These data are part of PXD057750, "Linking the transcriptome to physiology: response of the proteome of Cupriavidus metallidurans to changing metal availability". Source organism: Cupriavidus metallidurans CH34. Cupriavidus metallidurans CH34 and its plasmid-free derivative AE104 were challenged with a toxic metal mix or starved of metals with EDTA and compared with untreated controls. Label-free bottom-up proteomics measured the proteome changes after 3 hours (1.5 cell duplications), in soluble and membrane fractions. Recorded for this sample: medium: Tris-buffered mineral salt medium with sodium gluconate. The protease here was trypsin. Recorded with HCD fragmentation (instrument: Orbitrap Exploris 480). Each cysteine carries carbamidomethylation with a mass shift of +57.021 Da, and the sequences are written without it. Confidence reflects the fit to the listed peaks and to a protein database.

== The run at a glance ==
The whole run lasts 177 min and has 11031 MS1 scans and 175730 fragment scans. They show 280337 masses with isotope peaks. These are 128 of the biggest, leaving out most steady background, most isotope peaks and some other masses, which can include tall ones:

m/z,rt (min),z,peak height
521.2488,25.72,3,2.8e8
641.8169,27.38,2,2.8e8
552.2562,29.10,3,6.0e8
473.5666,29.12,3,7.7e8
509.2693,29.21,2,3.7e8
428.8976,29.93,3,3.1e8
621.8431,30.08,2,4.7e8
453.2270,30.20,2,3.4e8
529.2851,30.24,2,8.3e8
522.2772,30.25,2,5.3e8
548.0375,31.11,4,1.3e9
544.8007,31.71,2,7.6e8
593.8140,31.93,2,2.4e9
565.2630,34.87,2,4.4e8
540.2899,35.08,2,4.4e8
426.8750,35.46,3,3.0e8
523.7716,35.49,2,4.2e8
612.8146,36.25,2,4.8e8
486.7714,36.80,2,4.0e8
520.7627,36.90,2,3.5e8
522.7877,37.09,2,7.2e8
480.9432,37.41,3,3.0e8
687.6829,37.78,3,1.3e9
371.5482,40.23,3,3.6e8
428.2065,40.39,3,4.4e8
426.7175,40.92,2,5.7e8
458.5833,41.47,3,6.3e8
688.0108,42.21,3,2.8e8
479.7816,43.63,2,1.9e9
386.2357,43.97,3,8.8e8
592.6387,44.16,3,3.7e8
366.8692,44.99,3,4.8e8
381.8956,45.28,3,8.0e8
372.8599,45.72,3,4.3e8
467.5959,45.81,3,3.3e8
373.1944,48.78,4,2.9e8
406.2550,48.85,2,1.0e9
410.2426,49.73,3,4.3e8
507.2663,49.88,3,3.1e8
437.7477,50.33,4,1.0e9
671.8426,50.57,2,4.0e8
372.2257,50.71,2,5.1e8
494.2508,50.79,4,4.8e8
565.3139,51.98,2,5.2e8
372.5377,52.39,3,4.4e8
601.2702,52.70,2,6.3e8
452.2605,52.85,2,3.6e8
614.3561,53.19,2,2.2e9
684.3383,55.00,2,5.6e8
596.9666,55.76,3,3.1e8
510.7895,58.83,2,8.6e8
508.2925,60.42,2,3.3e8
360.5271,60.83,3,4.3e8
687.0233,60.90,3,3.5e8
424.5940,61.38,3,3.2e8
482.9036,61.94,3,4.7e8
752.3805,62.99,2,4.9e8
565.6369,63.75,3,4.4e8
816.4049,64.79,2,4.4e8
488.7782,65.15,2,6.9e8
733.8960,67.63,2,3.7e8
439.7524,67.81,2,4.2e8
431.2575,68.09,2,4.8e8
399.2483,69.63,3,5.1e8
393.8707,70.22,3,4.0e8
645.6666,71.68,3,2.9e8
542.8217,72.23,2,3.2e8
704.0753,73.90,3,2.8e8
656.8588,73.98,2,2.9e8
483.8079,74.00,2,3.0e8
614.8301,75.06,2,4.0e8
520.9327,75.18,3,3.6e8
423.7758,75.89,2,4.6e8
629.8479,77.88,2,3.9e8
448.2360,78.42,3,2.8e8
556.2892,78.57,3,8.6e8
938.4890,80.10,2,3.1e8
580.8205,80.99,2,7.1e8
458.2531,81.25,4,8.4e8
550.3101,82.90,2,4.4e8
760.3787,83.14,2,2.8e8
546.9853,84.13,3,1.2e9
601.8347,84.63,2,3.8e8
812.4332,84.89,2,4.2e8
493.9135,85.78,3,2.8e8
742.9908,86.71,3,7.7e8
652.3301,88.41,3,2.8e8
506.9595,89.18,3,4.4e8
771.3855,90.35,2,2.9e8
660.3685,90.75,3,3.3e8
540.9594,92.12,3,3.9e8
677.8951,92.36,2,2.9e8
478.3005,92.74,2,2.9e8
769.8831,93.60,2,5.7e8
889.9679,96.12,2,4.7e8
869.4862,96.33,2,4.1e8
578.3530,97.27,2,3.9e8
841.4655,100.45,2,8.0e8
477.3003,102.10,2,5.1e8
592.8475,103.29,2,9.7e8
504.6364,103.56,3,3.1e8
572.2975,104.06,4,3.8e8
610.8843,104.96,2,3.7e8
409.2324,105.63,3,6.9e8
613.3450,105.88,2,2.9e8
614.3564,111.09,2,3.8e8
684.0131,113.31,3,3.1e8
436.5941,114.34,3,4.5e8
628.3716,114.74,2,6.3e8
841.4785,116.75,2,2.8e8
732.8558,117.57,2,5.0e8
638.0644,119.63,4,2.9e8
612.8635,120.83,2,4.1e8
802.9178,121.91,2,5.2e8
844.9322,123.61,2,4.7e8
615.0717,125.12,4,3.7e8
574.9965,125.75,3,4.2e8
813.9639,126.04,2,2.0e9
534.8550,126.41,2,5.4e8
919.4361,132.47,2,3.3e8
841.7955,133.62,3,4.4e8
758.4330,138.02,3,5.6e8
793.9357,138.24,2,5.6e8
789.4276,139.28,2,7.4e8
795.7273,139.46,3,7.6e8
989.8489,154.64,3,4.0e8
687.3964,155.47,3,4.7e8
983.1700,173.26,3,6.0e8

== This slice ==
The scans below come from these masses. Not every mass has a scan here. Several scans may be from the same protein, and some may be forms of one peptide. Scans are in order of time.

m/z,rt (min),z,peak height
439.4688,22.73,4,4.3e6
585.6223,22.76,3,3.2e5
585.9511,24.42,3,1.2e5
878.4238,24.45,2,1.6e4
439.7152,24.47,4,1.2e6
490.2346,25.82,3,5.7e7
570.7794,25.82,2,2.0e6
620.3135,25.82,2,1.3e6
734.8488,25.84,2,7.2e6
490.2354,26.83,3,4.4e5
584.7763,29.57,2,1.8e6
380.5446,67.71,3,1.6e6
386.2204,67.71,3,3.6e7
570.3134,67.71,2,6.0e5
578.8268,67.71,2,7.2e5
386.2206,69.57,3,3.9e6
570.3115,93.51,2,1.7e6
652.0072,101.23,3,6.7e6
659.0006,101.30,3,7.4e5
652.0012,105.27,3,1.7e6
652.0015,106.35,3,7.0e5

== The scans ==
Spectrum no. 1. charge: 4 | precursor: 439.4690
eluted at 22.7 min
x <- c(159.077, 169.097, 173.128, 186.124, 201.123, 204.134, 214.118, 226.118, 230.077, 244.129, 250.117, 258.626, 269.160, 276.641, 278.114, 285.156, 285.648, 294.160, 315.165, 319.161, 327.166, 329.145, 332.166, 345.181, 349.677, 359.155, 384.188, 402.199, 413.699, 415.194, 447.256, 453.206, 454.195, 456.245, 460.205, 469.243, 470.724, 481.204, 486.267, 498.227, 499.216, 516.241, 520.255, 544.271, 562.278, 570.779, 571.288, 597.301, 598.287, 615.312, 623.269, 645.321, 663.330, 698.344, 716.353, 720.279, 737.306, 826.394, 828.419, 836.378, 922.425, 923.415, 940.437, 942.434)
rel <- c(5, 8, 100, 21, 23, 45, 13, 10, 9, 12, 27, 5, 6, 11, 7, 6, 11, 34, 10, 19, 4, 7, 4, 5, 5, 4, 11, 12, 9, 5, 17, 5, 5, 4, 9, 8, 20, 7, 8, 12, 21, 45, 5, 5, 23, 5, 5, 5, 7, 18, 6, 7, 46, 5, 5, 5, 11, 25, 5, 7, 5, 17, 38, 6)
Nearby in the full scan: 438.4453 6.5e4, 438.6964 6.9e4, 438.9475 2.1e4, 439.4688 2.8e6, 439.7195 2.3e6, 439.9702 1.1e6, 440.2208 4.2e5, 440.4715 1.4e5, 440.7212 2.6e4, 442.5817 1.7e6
Assigned peaks:
y2	204.134
y3	319.161
y4	447.256
y5	562.278
y6	663.330
y6^2	332.166
y7	826.394
y7^2	413.699
y8	940.437
y8^2	470.724
y9^2	520.255
y10^2	570.779
b2	159.077
b4	402.199
b5	516.241
b5^2	258.626
b6	615.312
b7	716.353
b11^2	597.301
y2-H2O	186.124
y5-H2O	544.271
y6-H2O	645.321
y8-H2O	922.425
y8-NH3	923.415
b3-H2O	269.160
b4-H2O	384.188
b5-H2O	498.227
b5-NH3	499.216
b6-NH3	598.287
b7-H2O	698.344
b7-H2O^2	349.677
internal-VT-CO	173.128
internal-VT	201.123
internal-NV	214.118
internal-DN	230.077
internal-KD	244.129
internal-NY-CO	250.117
internal-NY	278.114
internal-NVT	315.165
internal-DNV	329.145
internal-DKD	359.155
internal-GKDN	415.194
internal-TDKD	460.205
Peptide candidates:
1) TGKDNVTVNYTDKDGK (prob. 0.99)
Source protein: Dihydrolipoyl dehydrogenase (odhL, Q1LLP9)

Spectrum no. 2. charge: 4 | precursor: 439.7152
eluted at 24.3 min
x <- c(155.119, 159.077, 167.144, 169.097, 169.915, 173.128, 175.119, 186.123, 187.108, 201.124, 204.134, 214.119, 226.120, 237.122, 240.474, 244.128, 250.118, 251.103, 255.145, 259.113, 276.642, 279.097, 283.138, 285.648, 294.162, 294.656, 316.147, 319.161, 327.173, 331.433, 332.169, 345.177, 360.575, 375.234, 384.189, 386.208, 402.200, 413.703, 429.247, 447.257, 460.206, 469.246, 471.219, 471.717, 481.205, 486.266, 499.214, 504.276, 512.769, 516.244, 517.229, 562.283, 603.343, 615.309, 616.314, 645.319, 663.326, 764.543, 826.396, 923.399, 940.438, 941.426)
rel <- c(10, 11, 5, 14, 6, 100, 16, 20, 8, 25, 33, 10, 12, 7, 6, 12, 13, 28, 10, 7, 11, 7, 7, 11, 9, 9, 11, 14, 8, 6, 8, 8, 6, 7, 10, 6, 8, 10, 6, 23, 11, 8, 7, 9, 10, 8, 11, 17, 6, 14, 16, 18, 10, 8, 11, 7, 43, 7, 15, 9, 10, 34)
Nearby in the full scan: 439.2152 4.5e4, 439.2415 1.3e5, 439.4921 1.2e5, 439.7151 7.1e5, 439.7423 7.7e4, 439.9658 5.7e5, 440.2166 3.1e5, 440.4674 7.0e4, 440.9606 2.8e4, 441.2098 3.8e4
Relative to scan 1, the neutral mass is about 0.98 Da heavier. Shared peaks include that scan's y2, y3, y4, y5, y6, y6^2, y7 and y7^2. Shifted by that mass, divided by the ion's charge: scan 1's y8 to 941.426, y8^2 to 471.219.
Assigned peaks:
y2	204.134
y3	319.161
y4	447.257
y5	562.283
y6	663.326
y6^2	332.169
y7	826.396
y7^2	413.703
y8	941.426
y8^2	471.219
b2	159.077
b4	402.200
b5	516.244
b6	615.309
y2-H2O	186.123
y2-NH3	187.108
y4-H2O	429.247
y6-H2O	645.319
b4-H2O	384.189
b5-NH3	499.214
internal-TDK	345.177
internal-TDKD	460.206
Peptide candidates:
1) TGKDNVTVN(deam)YTDKDGK (prob. 0.85)
Source protein: Dihydrolipoyl dehydrogenase (odhL, Q1LLP9)

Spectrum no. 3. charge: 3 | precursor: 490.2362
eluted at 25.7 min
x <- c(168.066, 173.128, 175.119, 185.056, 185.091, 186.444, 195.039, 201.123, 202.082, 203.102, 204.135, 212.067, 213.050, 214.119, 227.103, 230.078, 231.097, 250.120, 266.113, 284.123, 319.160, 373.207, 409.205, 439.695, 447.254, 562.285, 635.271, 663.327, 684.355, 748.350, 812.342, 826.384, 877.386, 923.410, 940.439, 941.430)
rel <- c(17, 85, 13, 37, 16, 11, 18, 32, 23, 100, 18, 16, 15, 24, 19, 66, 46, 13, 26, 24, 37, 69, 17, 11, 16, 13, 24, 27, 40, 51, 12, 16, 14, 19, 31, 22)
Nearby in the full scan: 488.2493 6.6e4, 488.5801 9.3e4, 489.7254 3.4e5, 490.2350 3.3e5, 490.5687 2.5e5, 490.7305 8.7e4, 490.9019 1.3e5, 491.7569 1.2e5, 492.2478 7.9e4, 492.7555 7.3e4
Compared with scan 1, this peptide measures about 286.16 Da lighter. The peaks in common include that scan's y2, y3, y4, y5, y6, y7 and y8. Moved by the same mass: scan 1's b5 to 230.078 (b2 here).
Assigned peaks:
y2	204.135
y3	319.160
y4	447.254
y5	562.285
y6	663.327
y7	826.384
y8	940.439
b2	230.078
y8-NH3	923.410
b2-H2O	212.067
b2-NH3	213.050
a2	202.082
Peptide candidates:
1) DNVTVNYTDKDGK (prob. 0.99)
Source protein: Dihydrolipoyl dehydrogenase (odhL, Q1LLP9)

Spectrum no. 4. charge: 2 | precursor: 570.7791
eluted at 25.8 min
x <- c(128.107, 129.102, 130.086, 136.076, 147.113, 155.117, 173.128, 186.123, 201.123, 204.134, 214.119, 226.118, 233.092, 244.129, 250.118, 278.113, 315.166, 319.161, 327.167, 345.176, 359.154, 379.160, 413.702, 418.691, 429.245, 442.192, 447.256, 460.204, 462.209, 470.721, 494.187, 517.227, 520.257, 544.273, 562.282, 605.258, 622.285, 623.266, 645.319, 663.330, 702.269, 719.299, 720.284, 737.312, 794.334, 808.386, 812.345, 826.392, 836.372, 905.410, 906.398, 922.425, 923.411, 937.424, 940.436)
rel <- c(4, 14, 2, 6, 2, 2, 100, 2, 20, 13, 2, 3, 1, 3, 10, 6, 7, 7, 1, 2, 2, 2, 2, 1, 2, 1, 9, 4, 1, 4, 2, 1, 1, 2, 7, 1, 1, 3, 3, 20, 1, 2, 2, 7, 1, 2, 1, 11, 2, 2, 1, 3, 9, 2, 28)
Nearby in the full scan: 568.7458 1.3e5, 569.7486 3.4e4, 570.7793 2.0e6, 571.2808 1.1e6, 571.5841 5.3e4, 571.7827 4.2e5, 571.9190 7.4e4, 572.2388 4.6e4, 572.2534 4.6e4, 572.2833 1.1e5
Against scan 3, the neutral mass is about 328.14 Da lighter. The two peak together, so the shorter may have broken off the longer in the ion source. Recurring here: that scan's y2, y3, y4, y5, y6, y7 and y8.
Assigned peaks:
y1	147.113
y2	204.134
y3	319.161
y4	447.256
y5	562.282
y6	663.330
y7	826.392
y7^2	413.702
y8	940.436
y8^2	470.721
y9^2	520.257
b2	201.123
b3	315.166
b8	937.424
y1-H2O	129.102
y1-NH3	130.086
y2-H2O	186.123
y4-H2O	429.245
y5-H2O	544.273
y6-H2O	645.319
y7-H2O	808.386
y8-H2O	922.425
y8-NH3	923.411
y8-NH3^2	462.209
a2	173.128
internal-VN	214.119
internal-DK	244.129
internal-NY-CO	250.118
internal-NY	278.113
internal-TDK-H2O	327.167
internal-TDK	345.176
internal-DKD	359.154
internal-NYT	379.160
internal-TDKD	460.204
internal-NYTD	494.187
imm(Y)	136.076
Peptide candidates:
1) TVNYTDKDGK (prob. 0.99)
Source protein: Dihydrolipoyl dehydrogenase (odhL, Q1LLP9)

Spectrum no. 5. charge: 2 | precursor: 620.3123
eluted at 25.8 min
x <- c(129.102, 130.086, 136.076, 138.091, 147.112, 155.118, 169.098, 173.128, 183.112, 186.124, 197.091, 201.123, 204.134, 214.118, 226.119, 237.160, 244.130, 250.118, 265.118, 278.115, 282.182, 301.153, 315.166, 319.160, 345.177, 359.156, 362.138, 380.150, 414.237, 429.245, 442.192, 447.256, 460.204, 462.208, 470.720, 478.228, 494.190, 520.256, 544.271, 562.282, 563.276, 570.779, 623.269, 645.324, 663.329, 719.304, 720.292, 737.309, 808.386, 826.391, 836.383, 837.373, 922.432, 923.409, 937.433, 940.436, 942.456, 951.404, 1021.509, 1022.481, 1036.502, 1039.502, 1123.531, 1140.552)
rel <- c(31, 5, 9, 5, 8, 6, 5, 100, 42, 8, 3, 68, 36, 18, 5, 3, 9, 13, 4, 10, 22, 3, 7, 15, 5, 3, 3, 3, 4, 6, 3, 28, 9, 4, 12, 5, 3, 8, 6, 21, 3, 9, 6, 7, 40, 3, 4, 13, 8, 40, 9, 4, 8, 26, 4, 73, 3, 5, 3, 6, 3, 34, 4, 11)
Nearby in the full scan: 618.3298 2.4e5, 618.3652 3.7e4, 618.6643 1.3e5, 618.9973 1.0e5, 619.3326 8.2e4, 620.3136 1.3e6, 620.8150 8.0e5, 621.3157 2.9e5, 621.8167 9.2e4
Compared with scan 4, this peptide measures about 99.07 Da heavier. The two peak together, so the shorter may have broken off the longer in the ion source. The peaks in common include scan 4's y3, y4, y5, y6, y7, y8, y8^2 and y9^2. Moved by the same mass: scan 4's b3 to 414.237 (b4 here), b8 to 1036.502 (b9 here).
Assigned peaks:
y1	147.112
y2	204.134
y3	319.160
y4	447.256
y5	562.282
y6	663.329
y7	826.391
y8	940.436
y8^2	470.720
y9	1039.502
y9^2	520.256
y10	1140.552
y10^2	570.779
b2	201.123
b4	414.237
b9	1036.502
y1-H2O	129.102
y1-NH3	130.086
y2-H2O	186.124
y3-H2O	301.153
y4-H2O	429.245
y5-H2O	544.271
y6-H2O	645.324
y7-H2O	808.386
y8-H2O	922.432
y8-NH3	923.409
y8-NH3^2	462.208
y9-NH3	1022.481
y10-NH3	1123.531
b2-H2O	183.112
b3-H2O	282.182
a2	173.128
internal-VN	214.118
internal-DK	244.130
internal-NY-CO	250.118
internal-YT	265.118
internal-NY	278.115
internal-TVN	315.166
internal-TDK	345.177
internal-DKD	359.156
internal-TDKD	460.204
internal-TVNY	478.228
internal-NYTD	494.190
imm(Y)	136.076
Peptide candidates:
1) VTVNYTDKDGK (prob. 0.99)
Source protein: Dihydrolipoyl dehydrogenase (odhL, Q1LLP9)

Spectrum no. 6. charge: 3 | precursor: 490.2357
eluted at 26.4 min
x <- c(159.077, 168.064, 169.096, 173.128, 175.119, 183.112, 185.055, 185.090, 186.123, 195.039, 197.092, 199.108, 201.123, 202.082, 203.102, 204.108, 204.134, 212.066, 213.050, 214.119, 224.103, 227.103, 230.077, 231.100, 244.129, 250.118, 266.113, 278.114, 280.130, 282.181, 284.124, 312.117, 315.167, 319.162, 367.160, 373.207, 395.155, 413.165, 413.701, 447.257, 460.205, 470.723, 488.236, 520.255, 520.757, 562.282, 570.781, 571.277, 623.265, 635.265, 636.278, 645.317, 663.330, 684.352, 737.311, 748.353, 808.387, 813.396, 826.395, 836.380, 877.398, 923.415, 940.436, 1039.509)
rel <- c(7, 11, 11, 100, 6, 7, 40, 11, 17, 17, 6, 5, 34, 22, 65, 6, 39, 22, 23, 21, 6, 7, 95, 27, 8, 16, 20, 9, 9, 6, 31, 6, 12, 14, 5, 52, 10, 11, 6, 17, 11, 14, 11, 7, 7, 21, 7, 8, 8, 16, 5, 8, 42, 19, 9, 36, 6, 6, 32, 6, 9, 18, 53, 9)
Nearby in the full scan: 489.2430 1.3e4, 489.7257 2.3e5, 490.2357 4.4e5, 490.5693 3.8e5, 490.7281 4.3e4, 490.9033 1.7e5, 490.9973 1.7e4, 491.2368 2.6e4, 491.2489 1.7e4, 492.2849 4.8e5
Same precursor as scan 3. The peaks in common include that scan's b2, y2, y3, y4, y5, y6, y7 and y8.
Assigned peaks:
y2	204.134
y3	319.162
y4	447.257
y5	562.282
y6	663.330
y7	826.395
y7^2	413.701
y8	940.436
y8^2	470.723
y9	1039.509
y9^2	520.255
y10^2	570.781
b2	230.077
y2-H2O	186.123
y6-H2O	645.317
y7-H2O	808.387
y8-NH3	923.415
b2-H2O	212.066
b2-NH3	213.050
b3-NH3	312.117
b4-NH3	413.165
a2	202.082
internal-NVT	315.167
internal-TDKD	460.205
y9^2+i	520.757
y10^2+i	571.277
Peptide candidates:
1) DNVTVNYTDKDGK (prob. 0.99)
Source protein: Dihydrolipoyl dehydrogenase (odhL, Q1LLP9)

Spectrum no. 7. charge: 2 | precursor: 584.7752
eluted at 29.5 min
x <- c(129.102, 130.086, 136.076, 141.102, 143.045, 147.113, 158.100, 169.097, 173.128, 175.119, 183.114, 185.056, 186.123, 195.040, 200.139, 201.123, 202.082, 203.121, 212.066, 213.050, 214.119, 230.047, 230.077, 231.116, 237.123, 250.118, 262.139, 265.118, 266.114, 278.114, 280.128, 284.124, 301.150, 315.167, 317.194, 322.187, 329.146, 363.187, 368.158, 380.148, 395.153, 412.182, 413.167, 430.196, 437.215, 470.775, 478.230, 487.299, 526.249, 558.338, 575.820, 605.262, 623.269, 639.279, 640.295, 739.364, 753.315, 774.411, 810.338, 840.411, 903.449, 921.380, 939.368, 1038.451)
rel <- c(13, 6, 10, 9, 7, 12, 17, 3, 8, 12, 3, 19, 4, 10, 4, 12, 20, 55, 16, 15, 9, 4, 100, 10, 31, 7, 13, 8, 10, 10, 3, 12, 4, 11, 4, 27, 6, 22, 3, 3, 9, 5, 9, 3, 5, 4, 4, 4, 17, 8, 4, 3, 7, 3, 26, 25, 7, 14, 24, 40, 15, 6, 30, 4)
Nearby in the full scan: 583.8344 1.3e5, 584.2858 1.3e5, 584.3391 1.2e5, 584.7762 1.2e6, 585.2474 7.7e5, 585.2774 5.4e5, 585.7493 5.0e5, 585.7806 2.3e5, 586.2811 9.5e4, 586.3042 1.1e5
Compared with scan 6, the neutral mass is about 300.15 Da lighter. Shared peaks include scan 6's b2. Shifted by that mass: scan 6's y4 to 147.113 (y1 here), y5 to 262.139 (y2 here), y6 to 363.187 (y3 here), y7 to 526.249 (y4 here), y8 to 640.295 (y5 here).
Assigned peaks:
y1	147.113
y2	262.139
y3	363.187
y4	526.249
y5	640.295
y6	739.364
y7	840.411
b2	230.077
b3	329.146
b4	430.196
y1-H2O	129.102
y1-NH3	130.086
y5-NH3	623.269
b2-H2O	212.066
b2-NH3	213.050
b4-H2O	412.182
b4-NH3	413.167
a2	202.082
a3	301.150
internal-VT-CO	173.128
internal-VT-H2O	183.114
internal-NV-CO	186.123
internal-VT	201.123
internal-NV	214.119
internal-NY-CO	250.118
internal-NY	278.114
internal-NVT	315.167
internal-YTD	380.148
internal-TVNY	478.230
imm(Y)	136.076
Peptide candidates:
1) DNVTVNYTDK (prob. 0.99)
Source protein: Dihydrolipoyl dehydrogenase (odhL, Q1LLP9)
Probable co-eluting peptide: TYESEAAVAAR (2+, m/z 584.28): y1 175.119, b2 265.118, y3 317.194, y5 487.299, y6 558.338, y8 774.411, y9 903.449

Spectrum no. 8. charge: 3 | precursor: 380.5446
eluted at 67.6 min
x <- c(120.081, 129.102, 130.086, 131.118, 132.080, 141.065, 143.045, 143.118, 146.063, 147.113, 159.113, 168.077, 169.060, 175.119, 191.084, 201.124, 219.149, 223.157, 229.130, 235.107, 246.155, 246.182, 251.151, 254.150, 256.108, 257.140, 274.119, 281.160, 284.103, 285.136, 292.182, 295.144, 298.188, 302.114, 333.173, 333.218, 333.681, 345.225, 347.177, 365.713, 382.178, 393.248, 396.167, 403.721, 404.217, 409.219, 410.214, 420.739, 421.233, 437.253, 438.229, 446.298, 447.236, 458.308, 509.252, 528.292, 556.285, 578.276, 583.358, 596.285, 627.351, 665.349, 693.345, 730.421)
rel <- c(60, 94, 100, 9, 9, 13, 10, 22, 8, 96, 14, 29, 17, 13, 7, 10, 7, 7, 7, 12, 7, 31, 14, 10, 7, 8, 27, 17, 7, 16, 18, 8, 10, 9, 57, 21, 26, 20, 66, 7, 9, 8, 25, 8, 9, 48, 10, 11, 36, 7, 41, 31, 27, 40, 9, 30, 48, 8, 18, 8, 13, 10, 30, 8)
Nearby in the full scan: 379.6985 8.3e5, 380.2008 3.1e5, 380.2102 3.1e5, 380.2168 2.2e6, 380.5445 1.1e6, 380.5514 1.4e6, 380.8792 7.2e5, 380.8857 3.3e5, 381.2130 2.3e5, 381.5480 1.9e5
Assigned peaks:
y1	147.113
y2	246.182
y3	333.218
y4	446.298
y5	583.358
y5^2	292.182
y6	730.421
y6^2	365.713
b2	169.060
b7^2	404.217
y1-H2O	129.102
y1-NH3	130.086
y7-H2O^2	420.739
y7-NH3^2	421.233
a2	141.065
a3	254.150
internal-HLSV	437.253
imm(F)	120.081
Peptide candidates:
1) (pyro)-QGLQFHLSVK (prob. 0.99)
Source protein: Dihydrolipoyl dehydrogenase (odhL, Q1LLP9)

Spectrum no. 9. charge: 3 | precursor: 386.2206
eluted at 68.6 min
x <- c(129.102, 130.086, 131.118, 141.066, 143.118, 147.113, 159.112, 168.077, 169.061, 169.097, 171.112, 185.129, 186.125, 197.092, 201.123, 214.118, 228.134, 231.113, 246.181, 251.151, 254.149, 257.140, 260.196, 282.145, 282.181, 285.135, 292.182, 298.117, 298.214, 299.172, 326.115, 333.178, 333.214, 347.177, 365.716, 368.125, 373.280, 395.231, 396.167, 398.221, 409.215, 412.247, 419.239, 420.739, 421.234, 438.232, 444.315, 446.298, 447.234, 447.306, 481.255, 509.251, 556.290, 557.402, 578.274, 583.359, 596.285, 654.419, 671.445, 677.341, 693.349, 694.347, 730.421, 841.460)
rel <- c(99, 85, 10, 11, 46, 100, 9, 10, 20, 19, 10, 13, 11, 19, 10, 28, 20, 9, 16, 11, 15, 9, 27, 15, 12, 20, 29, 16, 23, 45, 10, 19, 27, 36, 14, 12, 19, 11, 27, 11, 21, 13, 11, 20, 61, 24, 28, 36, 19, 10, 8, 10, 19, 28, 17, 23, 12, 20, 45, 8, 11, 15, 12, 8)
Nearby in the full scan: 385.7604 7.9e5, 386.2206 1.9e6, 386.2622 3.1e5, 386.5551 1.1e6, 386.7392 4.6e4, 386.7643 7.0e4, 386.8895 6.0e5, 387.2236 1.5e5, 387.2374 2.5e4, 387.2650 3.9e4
Against scan 8, the neutral mass is about 17.03 Da heavier. The peaks in common include that scan's y1, y2, y3, y4, y5, y5^2, y6 and y6^2.
Assigned peaks:
y1	147.113
y2	246.181
y3	333.214
y4	446.298
y5	583.359
y5^2	292.182
y6	730.421
y6^2	365.716
b3	299.172
y1-H2O	129.102
y1-NH3	130.086
y7-NH3	841.460
y7-H2O^2	420.739
y7-NH3^2	421.234
b2-H2O	168.077
b2-NH3	169.061
b3-NH3	282.145
b4-H2O	409.215
b5-H2O	556.290
b6-H2O	693.349
b6-H2O^2	347.177
b8-H2O^2	447.234
internal-GL-CO	143.118
internal-GL	171.112
internal-LS	201.123
internal-HL	251.151
internal-FH-CO	257.140
internal-FH	285.135
internal-FHL	398.221
Peptide candidates:
1) QGLQFHLSVK (prob. 0.99)
Source protein: Dihydrolipoyl dehydrogenase (odhL, Q1LLP9)

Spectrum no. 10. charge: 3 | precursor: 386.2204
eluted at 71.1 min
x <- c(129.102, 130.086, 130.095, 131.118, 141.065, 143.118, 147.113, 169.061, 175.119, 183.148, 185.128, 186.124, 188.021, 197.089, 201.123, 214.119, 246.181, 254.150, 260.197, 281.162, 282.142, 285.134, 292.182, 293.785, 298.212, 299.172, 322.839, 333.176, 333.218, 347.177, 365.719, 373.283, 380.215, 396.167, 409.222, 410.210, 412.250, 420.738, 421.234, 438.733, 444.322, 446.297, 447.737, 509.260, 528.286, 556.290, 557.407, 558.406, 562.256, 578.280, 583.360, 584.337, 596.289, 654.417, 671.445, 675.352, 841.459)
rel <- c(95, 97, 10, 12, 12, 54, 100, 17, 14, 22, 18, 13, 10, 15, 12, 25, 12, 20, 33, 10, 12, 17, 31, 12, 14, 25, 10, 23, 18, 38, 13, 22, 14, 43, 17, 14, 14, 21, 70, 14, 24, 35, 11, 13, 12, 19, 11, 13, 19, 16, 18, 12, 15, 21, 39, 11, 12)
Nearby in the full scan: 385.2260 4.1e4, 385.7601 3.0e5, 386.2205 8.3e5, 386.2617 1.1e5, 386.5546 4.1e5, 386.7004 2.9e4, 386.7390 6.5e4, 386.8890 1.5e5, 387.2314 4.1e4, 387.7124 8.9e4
The same precursor as scan 9, but 3 min later. Shared peaks include that scan's b3, y1, y2, y4, y5, y5^2 and y6^2.
Assigned peaks:
y1	147.113
y2	246.181
y4	446.297
y5	583.360
y5^2	292.182
y6^2	365.719
b3	299.172
y1-H2O	129.102
y1-NH3	130.086
y7-NH3	841.459
y7-H2O^2	420.738
y7-NH3^2	421.234
b2-NH3	169.061
b3-H2O	281.162
b3-NH3	282.142
b4-H2O	409.222
b5-H2O	556.290
b6-H2O^2	347.177
precursor-H2O^3	380.215
internal-LS	201.123
internal-FH	285.134
Peptide candidates:
1) QGLQFHLSVK (prob. 0.99)
Source protein: Dihydrolipoyl dehydrogenase (odhL, Q1LLP9)

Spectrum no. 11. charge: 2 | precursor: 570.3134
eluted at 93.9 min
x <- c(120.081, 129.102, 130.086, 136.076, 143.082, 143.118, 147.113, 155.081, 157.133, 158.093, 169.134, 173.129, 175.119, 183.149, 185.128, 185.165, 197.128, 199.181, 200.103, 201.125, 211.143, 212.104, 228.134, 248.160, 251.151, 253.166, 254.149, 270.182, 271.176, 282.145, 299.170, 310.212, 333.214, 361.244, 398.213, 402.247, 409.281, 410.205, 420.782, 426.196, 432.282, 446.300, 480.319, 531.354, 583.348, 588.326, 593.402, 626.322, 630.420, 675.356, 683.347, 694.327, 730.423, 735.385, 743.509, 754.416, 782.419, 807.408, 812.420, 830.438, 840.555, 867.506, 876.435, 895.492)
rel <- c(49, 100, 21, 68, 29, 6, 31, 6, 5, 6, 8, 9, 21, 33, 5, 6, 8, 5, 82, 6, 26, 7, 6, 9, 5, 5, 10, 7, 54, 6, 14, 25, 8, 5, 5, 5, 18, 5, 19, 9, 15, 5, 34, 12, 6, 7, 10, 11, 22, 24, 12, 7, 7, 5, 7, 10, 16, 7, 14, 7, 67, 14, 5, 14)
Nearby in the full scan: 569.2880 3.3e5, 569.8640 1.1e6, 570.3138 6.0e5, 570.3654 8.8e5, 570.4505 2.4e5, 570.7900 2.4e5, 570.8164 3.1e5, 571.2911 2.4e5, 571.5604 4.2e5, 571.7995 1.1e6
Same neutral mass as scan 8, at another charge, but 26 min later. Recurring here: that scan's y1, y3, y4, y5 and y6.
Assigned peaks:
y1	147.113
y3	333.214
y4	446.300
y5	583.348
y6	730.423
b3	282.145
b4	410.205
b6	694.327
b7	807.408
y1-H2O	129.102
y1-NH3	130.086
b8-H2O	876.435
a3	254.149
imm(F)	120.081
Peptide candidates:
1) (pyro)-QGLQFHLSVK (prob. 0.99)
Source protein: Dihydrolipoyl dehydrogenase (odhL, Q1LLP9)
Probable co-eluting peptide: AAGVPIVVAITK (2+, m/z 569.86): b2 143.082, b3 200.103, y2 248.160, b4 299.170, y3 361.244, y4 432.282, y5 531.354, y6 630.420, y8 840.555

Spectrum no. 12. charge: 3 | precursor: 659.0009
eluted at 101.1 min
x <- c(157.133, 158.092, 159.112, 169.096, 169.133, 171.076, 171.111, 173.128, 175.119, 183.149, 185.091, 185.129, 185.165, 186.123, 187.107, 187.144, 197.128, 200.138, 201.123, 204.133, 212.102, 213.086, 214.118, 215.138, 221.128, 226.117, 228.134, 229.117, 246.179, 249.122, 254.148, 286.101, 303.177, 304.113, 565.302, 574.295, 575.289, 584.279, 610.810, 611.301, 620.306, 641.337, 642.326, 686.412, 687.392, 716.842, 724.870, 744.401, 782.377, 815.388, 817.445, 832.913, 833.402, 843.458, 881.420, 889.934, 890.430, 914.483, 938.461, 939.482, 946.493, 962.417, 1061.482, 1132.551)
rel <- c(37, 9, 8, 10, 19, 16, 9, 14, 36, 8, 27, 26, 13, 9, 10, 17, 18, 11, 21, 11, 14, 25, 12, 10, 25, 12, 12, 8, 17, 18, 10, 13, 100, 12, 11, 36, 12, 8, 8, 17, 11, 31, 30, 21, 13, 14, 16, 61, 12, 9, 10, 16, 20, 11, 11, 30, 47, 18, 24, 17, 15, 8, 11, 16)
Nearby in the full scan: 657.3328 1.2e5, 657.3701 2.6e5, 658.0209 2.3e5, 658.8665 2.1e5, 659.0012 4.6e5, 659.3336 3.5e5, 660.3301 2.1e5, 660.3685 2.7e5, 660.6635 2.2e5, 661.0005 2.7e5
Assigned peaks:
y1	175.119
y2	303.177
y5	574.295
y6	687.392
y7	744.401
y8	843.458
y14^2	724.870
y15^2	782.377
y16^2	832.913
y17^2	889.934
y18^2	938.461
b2	197.128
b10	1061.482
y1-NH3	158.092
y17-NH3^2	881.420
a2	169.133
internal-AVG	228.134
y17^2+i	890.430
Peptide candidates:
1) VPNTDNLGLDAVGLGVDQR plus a sodium ion in place of a proton (+21.982 Da), site not determined (prob. 0.90)
Source protein: Dihydrolipoyl dehydrogenase (odhL, Q1LLP9)

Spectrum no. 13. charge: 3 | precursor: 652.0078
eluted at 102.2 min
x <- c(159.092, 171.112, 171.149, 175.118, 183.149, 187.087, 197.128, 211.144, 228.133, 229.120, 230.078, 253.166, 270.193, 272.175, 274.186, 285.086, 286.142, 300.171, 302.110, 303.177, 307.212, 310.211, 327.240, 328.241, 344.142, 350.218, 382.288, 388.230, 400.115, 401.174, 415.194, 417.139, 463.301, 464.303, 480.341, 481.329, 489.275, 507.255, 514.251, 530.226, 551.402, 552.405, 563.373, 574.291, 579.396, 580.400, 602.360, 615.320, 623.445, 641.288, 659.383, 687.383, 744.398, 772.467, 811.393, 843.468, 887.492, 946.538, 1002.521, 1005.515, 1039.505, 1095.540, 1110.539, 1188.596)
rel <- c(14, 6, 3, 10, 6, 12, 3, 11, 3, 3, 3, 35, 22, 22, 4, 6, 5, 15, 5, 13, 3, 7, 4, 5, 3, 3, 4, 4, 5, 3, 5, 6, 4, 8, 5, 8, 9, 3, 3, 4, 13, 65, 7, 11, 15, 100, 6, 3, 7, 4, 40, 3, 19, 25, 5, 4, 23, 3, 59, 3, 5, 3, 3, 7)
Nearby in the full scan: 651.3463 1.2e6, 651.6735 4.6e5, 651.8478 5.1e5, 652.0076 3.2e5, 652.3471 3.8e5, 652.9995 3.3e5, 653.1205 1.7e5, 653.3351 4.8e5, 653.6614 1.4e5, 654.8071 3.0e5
Assigned peaks:
y1	175.118
y2	303.177
y5	574.291
y6	687.383
y7	744.398
y8	843.468
b2	197.128
b6	641.288
b8	811.393
b10	1039.505
b11	1110.539
y3-NH3	401.174
Peptide candidates:
1) VPNTDNLGLDAVGLGVDQR at M+1 (prob. 0.90)
Source protein: Dihydrolipoyl dehydrogenase (odhL, Q1LLP9)

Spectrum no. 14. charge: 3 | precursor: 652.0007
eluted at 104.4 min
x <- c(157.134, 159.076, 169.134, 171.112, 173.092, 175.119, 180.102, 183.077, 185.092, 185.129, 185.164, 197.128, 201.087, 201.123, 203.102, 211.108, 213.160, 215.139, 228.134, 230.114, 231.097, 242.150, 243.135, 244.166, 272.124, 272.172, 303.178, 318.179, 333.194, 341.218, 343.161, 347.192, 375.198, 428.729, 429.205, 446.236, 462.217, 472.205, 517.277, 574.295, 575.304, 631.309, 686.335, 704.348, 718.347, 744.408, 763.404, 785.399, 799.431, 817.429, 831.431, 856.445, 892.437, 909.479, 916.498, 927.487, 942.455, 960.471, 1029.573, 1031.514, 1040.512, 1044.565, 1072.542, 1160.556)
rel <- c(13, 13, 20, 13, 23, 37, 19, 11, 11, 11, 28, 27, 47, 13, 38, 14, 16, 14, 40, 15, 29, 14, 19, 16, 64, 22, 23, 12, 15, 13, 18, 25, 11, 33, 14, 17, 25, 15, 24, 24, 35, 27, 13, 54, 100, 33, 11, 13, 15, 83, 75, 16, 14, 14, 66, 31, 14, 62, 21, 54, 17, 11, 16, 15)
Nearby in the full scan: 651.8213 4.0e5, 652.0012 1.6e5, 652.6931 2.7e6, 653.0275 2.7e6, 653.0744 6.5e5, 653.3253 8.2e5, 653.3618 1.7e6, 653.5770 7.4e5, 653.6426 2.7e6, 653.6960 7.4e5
Assigned peaks:
y1	175.119
y2	303.178
y4	517.277
y5	574.295
y7	744.408
b2	197.128
a2	169.134
Peptide candidates:
1) VPNTDN(deam)LGLDAVGLGVDQR (prob. 0.30)
2) VPN(deam)TDNLGLDAVGLGVDQR (prob. 0.25)
Source protein: Dihydrolipoyl dehydrogenase (odhL, Q1LLP9), if the peptide is right

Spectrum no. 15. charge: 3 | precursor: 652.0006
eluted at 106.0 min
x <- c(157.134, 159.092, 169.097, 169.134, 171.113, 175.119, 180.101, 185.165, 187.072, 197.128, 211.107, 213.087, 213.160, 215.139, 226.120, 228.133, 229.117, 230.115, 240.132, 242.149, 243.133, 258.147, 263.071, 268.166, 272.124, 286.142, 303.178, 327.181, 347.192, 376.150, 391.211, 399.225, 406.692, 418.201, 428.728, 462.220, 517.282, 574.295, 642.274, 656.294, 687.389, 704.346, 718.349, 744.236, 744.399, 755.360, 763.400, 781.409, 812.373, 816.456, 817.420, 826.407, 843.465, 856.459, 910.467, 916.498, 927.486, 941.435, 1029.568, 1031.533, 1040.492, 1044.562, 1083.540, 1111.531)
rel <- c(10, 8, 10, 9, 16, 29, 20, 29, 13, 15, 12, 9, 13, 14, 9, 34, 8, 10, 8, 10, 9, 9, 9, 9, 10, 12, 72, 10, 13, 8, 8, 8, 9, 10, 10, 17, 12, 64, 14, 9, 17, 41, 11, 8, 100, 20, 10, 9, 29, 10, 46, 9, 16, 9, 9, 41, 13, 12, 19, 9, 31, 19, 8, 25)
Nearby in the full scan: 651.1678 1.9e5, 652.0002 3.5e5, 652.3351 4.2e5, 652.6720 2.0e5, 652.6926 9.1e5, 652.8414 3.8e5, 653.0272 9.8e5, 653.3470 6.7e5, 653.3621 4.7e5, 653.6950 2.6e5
Relative to scan 12, the neutral mass is about 21.00 Da lighter. Shared peaks include that scan's b2, y1, y2, y5, y6, y7 and y8. Moved by the same mass: that scan's b10 to 1040.492.
Assigned peaks:
y1	175.119
y2	303.178
y3	418.201
y4	517.282
y5	574.295
y6	687.389
y7	744.399
y8	843.465
b2	197.128
b6	642.274
b7	755.360
b8	812.373
b10	1040.492
b11	1111.531
a2	169.134
internal-LG	171.113
internal-DA	187.072
internal-AVG	228.133
internal-N(deam)L	229.117
internal-GVD	272.124
internal-N(deam)LG	286.142
internal-N(deam)LGL	399.225
Peptide candidates:
1) VPNTDN(deam)LGLDAVGLGVDQR (prob. 0.55)
2) VPN(deam)TDNLGLDAVGLGVDQR (prob. 0.40)
Positional isomers that this scan does not fully resolve.
Source protein: Dihydrolipoyl dehydrogenase (odhL, Q1LLP9)

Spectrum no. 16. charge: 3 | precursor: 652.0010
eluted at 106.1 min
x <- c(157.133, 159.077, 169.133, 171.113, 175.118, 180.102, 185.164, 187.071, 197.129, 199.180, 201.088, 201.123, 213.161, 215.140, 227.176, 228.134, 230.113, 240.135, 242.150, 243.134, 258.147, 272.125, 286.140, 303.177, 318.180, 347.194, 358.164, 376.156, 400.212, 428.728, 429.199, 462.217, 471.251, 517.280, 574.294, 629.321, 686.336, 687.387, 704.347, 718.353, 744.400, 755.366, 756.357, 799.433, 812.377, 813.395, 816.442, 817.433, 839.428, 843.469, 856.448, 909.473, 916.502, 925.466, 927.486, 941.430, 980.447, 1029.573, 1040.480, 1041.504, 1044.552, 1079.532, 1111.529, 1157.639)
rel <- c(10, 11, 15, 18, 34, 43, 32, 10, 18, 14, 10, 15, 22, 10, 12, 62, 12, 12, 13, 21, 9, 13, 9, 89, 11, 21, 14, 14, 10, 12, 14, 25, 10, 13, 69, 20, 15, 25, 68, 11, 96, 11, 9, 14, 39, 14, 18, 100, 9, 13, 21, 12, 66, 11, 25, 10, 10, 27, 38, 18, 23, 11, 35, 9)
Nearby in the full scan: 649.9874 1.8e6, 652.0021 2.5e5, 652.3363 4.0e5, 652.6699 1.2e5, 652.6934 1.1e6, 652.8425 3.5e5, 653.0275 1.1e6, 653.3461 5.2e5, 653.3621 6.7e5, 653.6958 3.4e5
Assigned peaks:
y1	175.118
y2	303.177
y4	517.280
y5	574.294
y6	687.387
y7	744.400
y8	843.469
b2	197.129
b7	755.366
b8	812.377
b9	925.466
b10	1040.480
b11	1111.529
y16-H2O^2	813.395
a2	169.133
internal-AVG	228.134
internal-GVD	272.125
internal-N(deam)LG	286.140
Peptide candidates:
1) VPNTDN(deam)LGLDAVGLGVDQR (prob. 0.50)
2) VPN(deam)TDNLGLDAVGLGVDQR (prob. 0.45)
Positional isomers that this scan does not fully resolve.
Source protein: Dihydrolipoyl dehydrogenase (odhL, Q1LLP9)

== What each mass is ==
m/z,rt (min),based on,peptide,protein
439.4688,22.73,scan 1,TGKDNVTVNYTDKDGK,odhL
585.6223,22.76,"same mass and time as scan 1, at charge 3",TGKDNVTVNYTDKDGK,odhL
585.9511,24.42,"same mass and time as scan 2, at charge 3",TGKDNVTVN(deam)YTDKDGK,odhL
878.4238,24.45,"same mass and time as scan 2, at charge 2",TGKDNVTVN(deam)YTDKDGK,odhL
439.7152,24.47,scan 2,TGKDNVTVN(deam)YTDKDGK,odhL
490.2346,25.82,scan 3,DNVTVNYTDKDGK,odhL
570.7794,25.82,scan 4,TVNYTDKDGK,odhL
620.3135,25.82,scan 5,VTVNYTDKDGK,odhL
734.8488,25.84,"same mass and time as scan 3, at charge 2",DNVTVNYTDKDGK,odhL
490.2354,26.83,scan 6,DNVTVNYTDKDGK,odhL
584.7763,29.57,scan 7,DNVTVNYTDK,odhL
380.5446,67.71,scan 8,(pyro)-QGLQFHLSVK,odhL
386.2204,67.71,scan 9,QGLQFHLSVK,odhL
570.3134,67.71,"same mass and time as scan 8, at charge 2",(pyro)-QGLQFHLSVK,odhL
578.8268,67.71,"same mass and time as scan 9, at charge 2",QGLQFHLSVK,odhL
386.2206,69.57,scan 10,QGLQFHLSVK,odhL
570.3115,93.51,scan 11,(pyro)-QGLQFHLSVK,odhL
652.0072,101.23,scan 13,VPNTDNLGLDAVGLGVDQR at M+1,odhL
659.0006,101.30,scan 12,VPNTDNLGLDAVGLGVDQR with a sodium ion in place of a proton (+21.982 Da); the site is not settled,odhL
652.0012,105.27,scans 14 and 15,VPNTDN(deam)LGLDAVGLGVDQR (site uncertain),odhL
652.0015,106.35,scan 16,VPNTDN(deam)LGLDAVGLGVDQR (site uncertain),odhL

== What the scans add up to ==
- Scans 1, 2, 3, 4, 5, 6, 7, 8, 9, 10, 11, 12, 13, 15 and 16: 7 peptides of Dihydrolipoyl dehydrogenase (odhL, Q1LLP9). These scans cover residues 236-245, 251-266 and 282-300 of its 474 residues. Scan 14 may belong here too.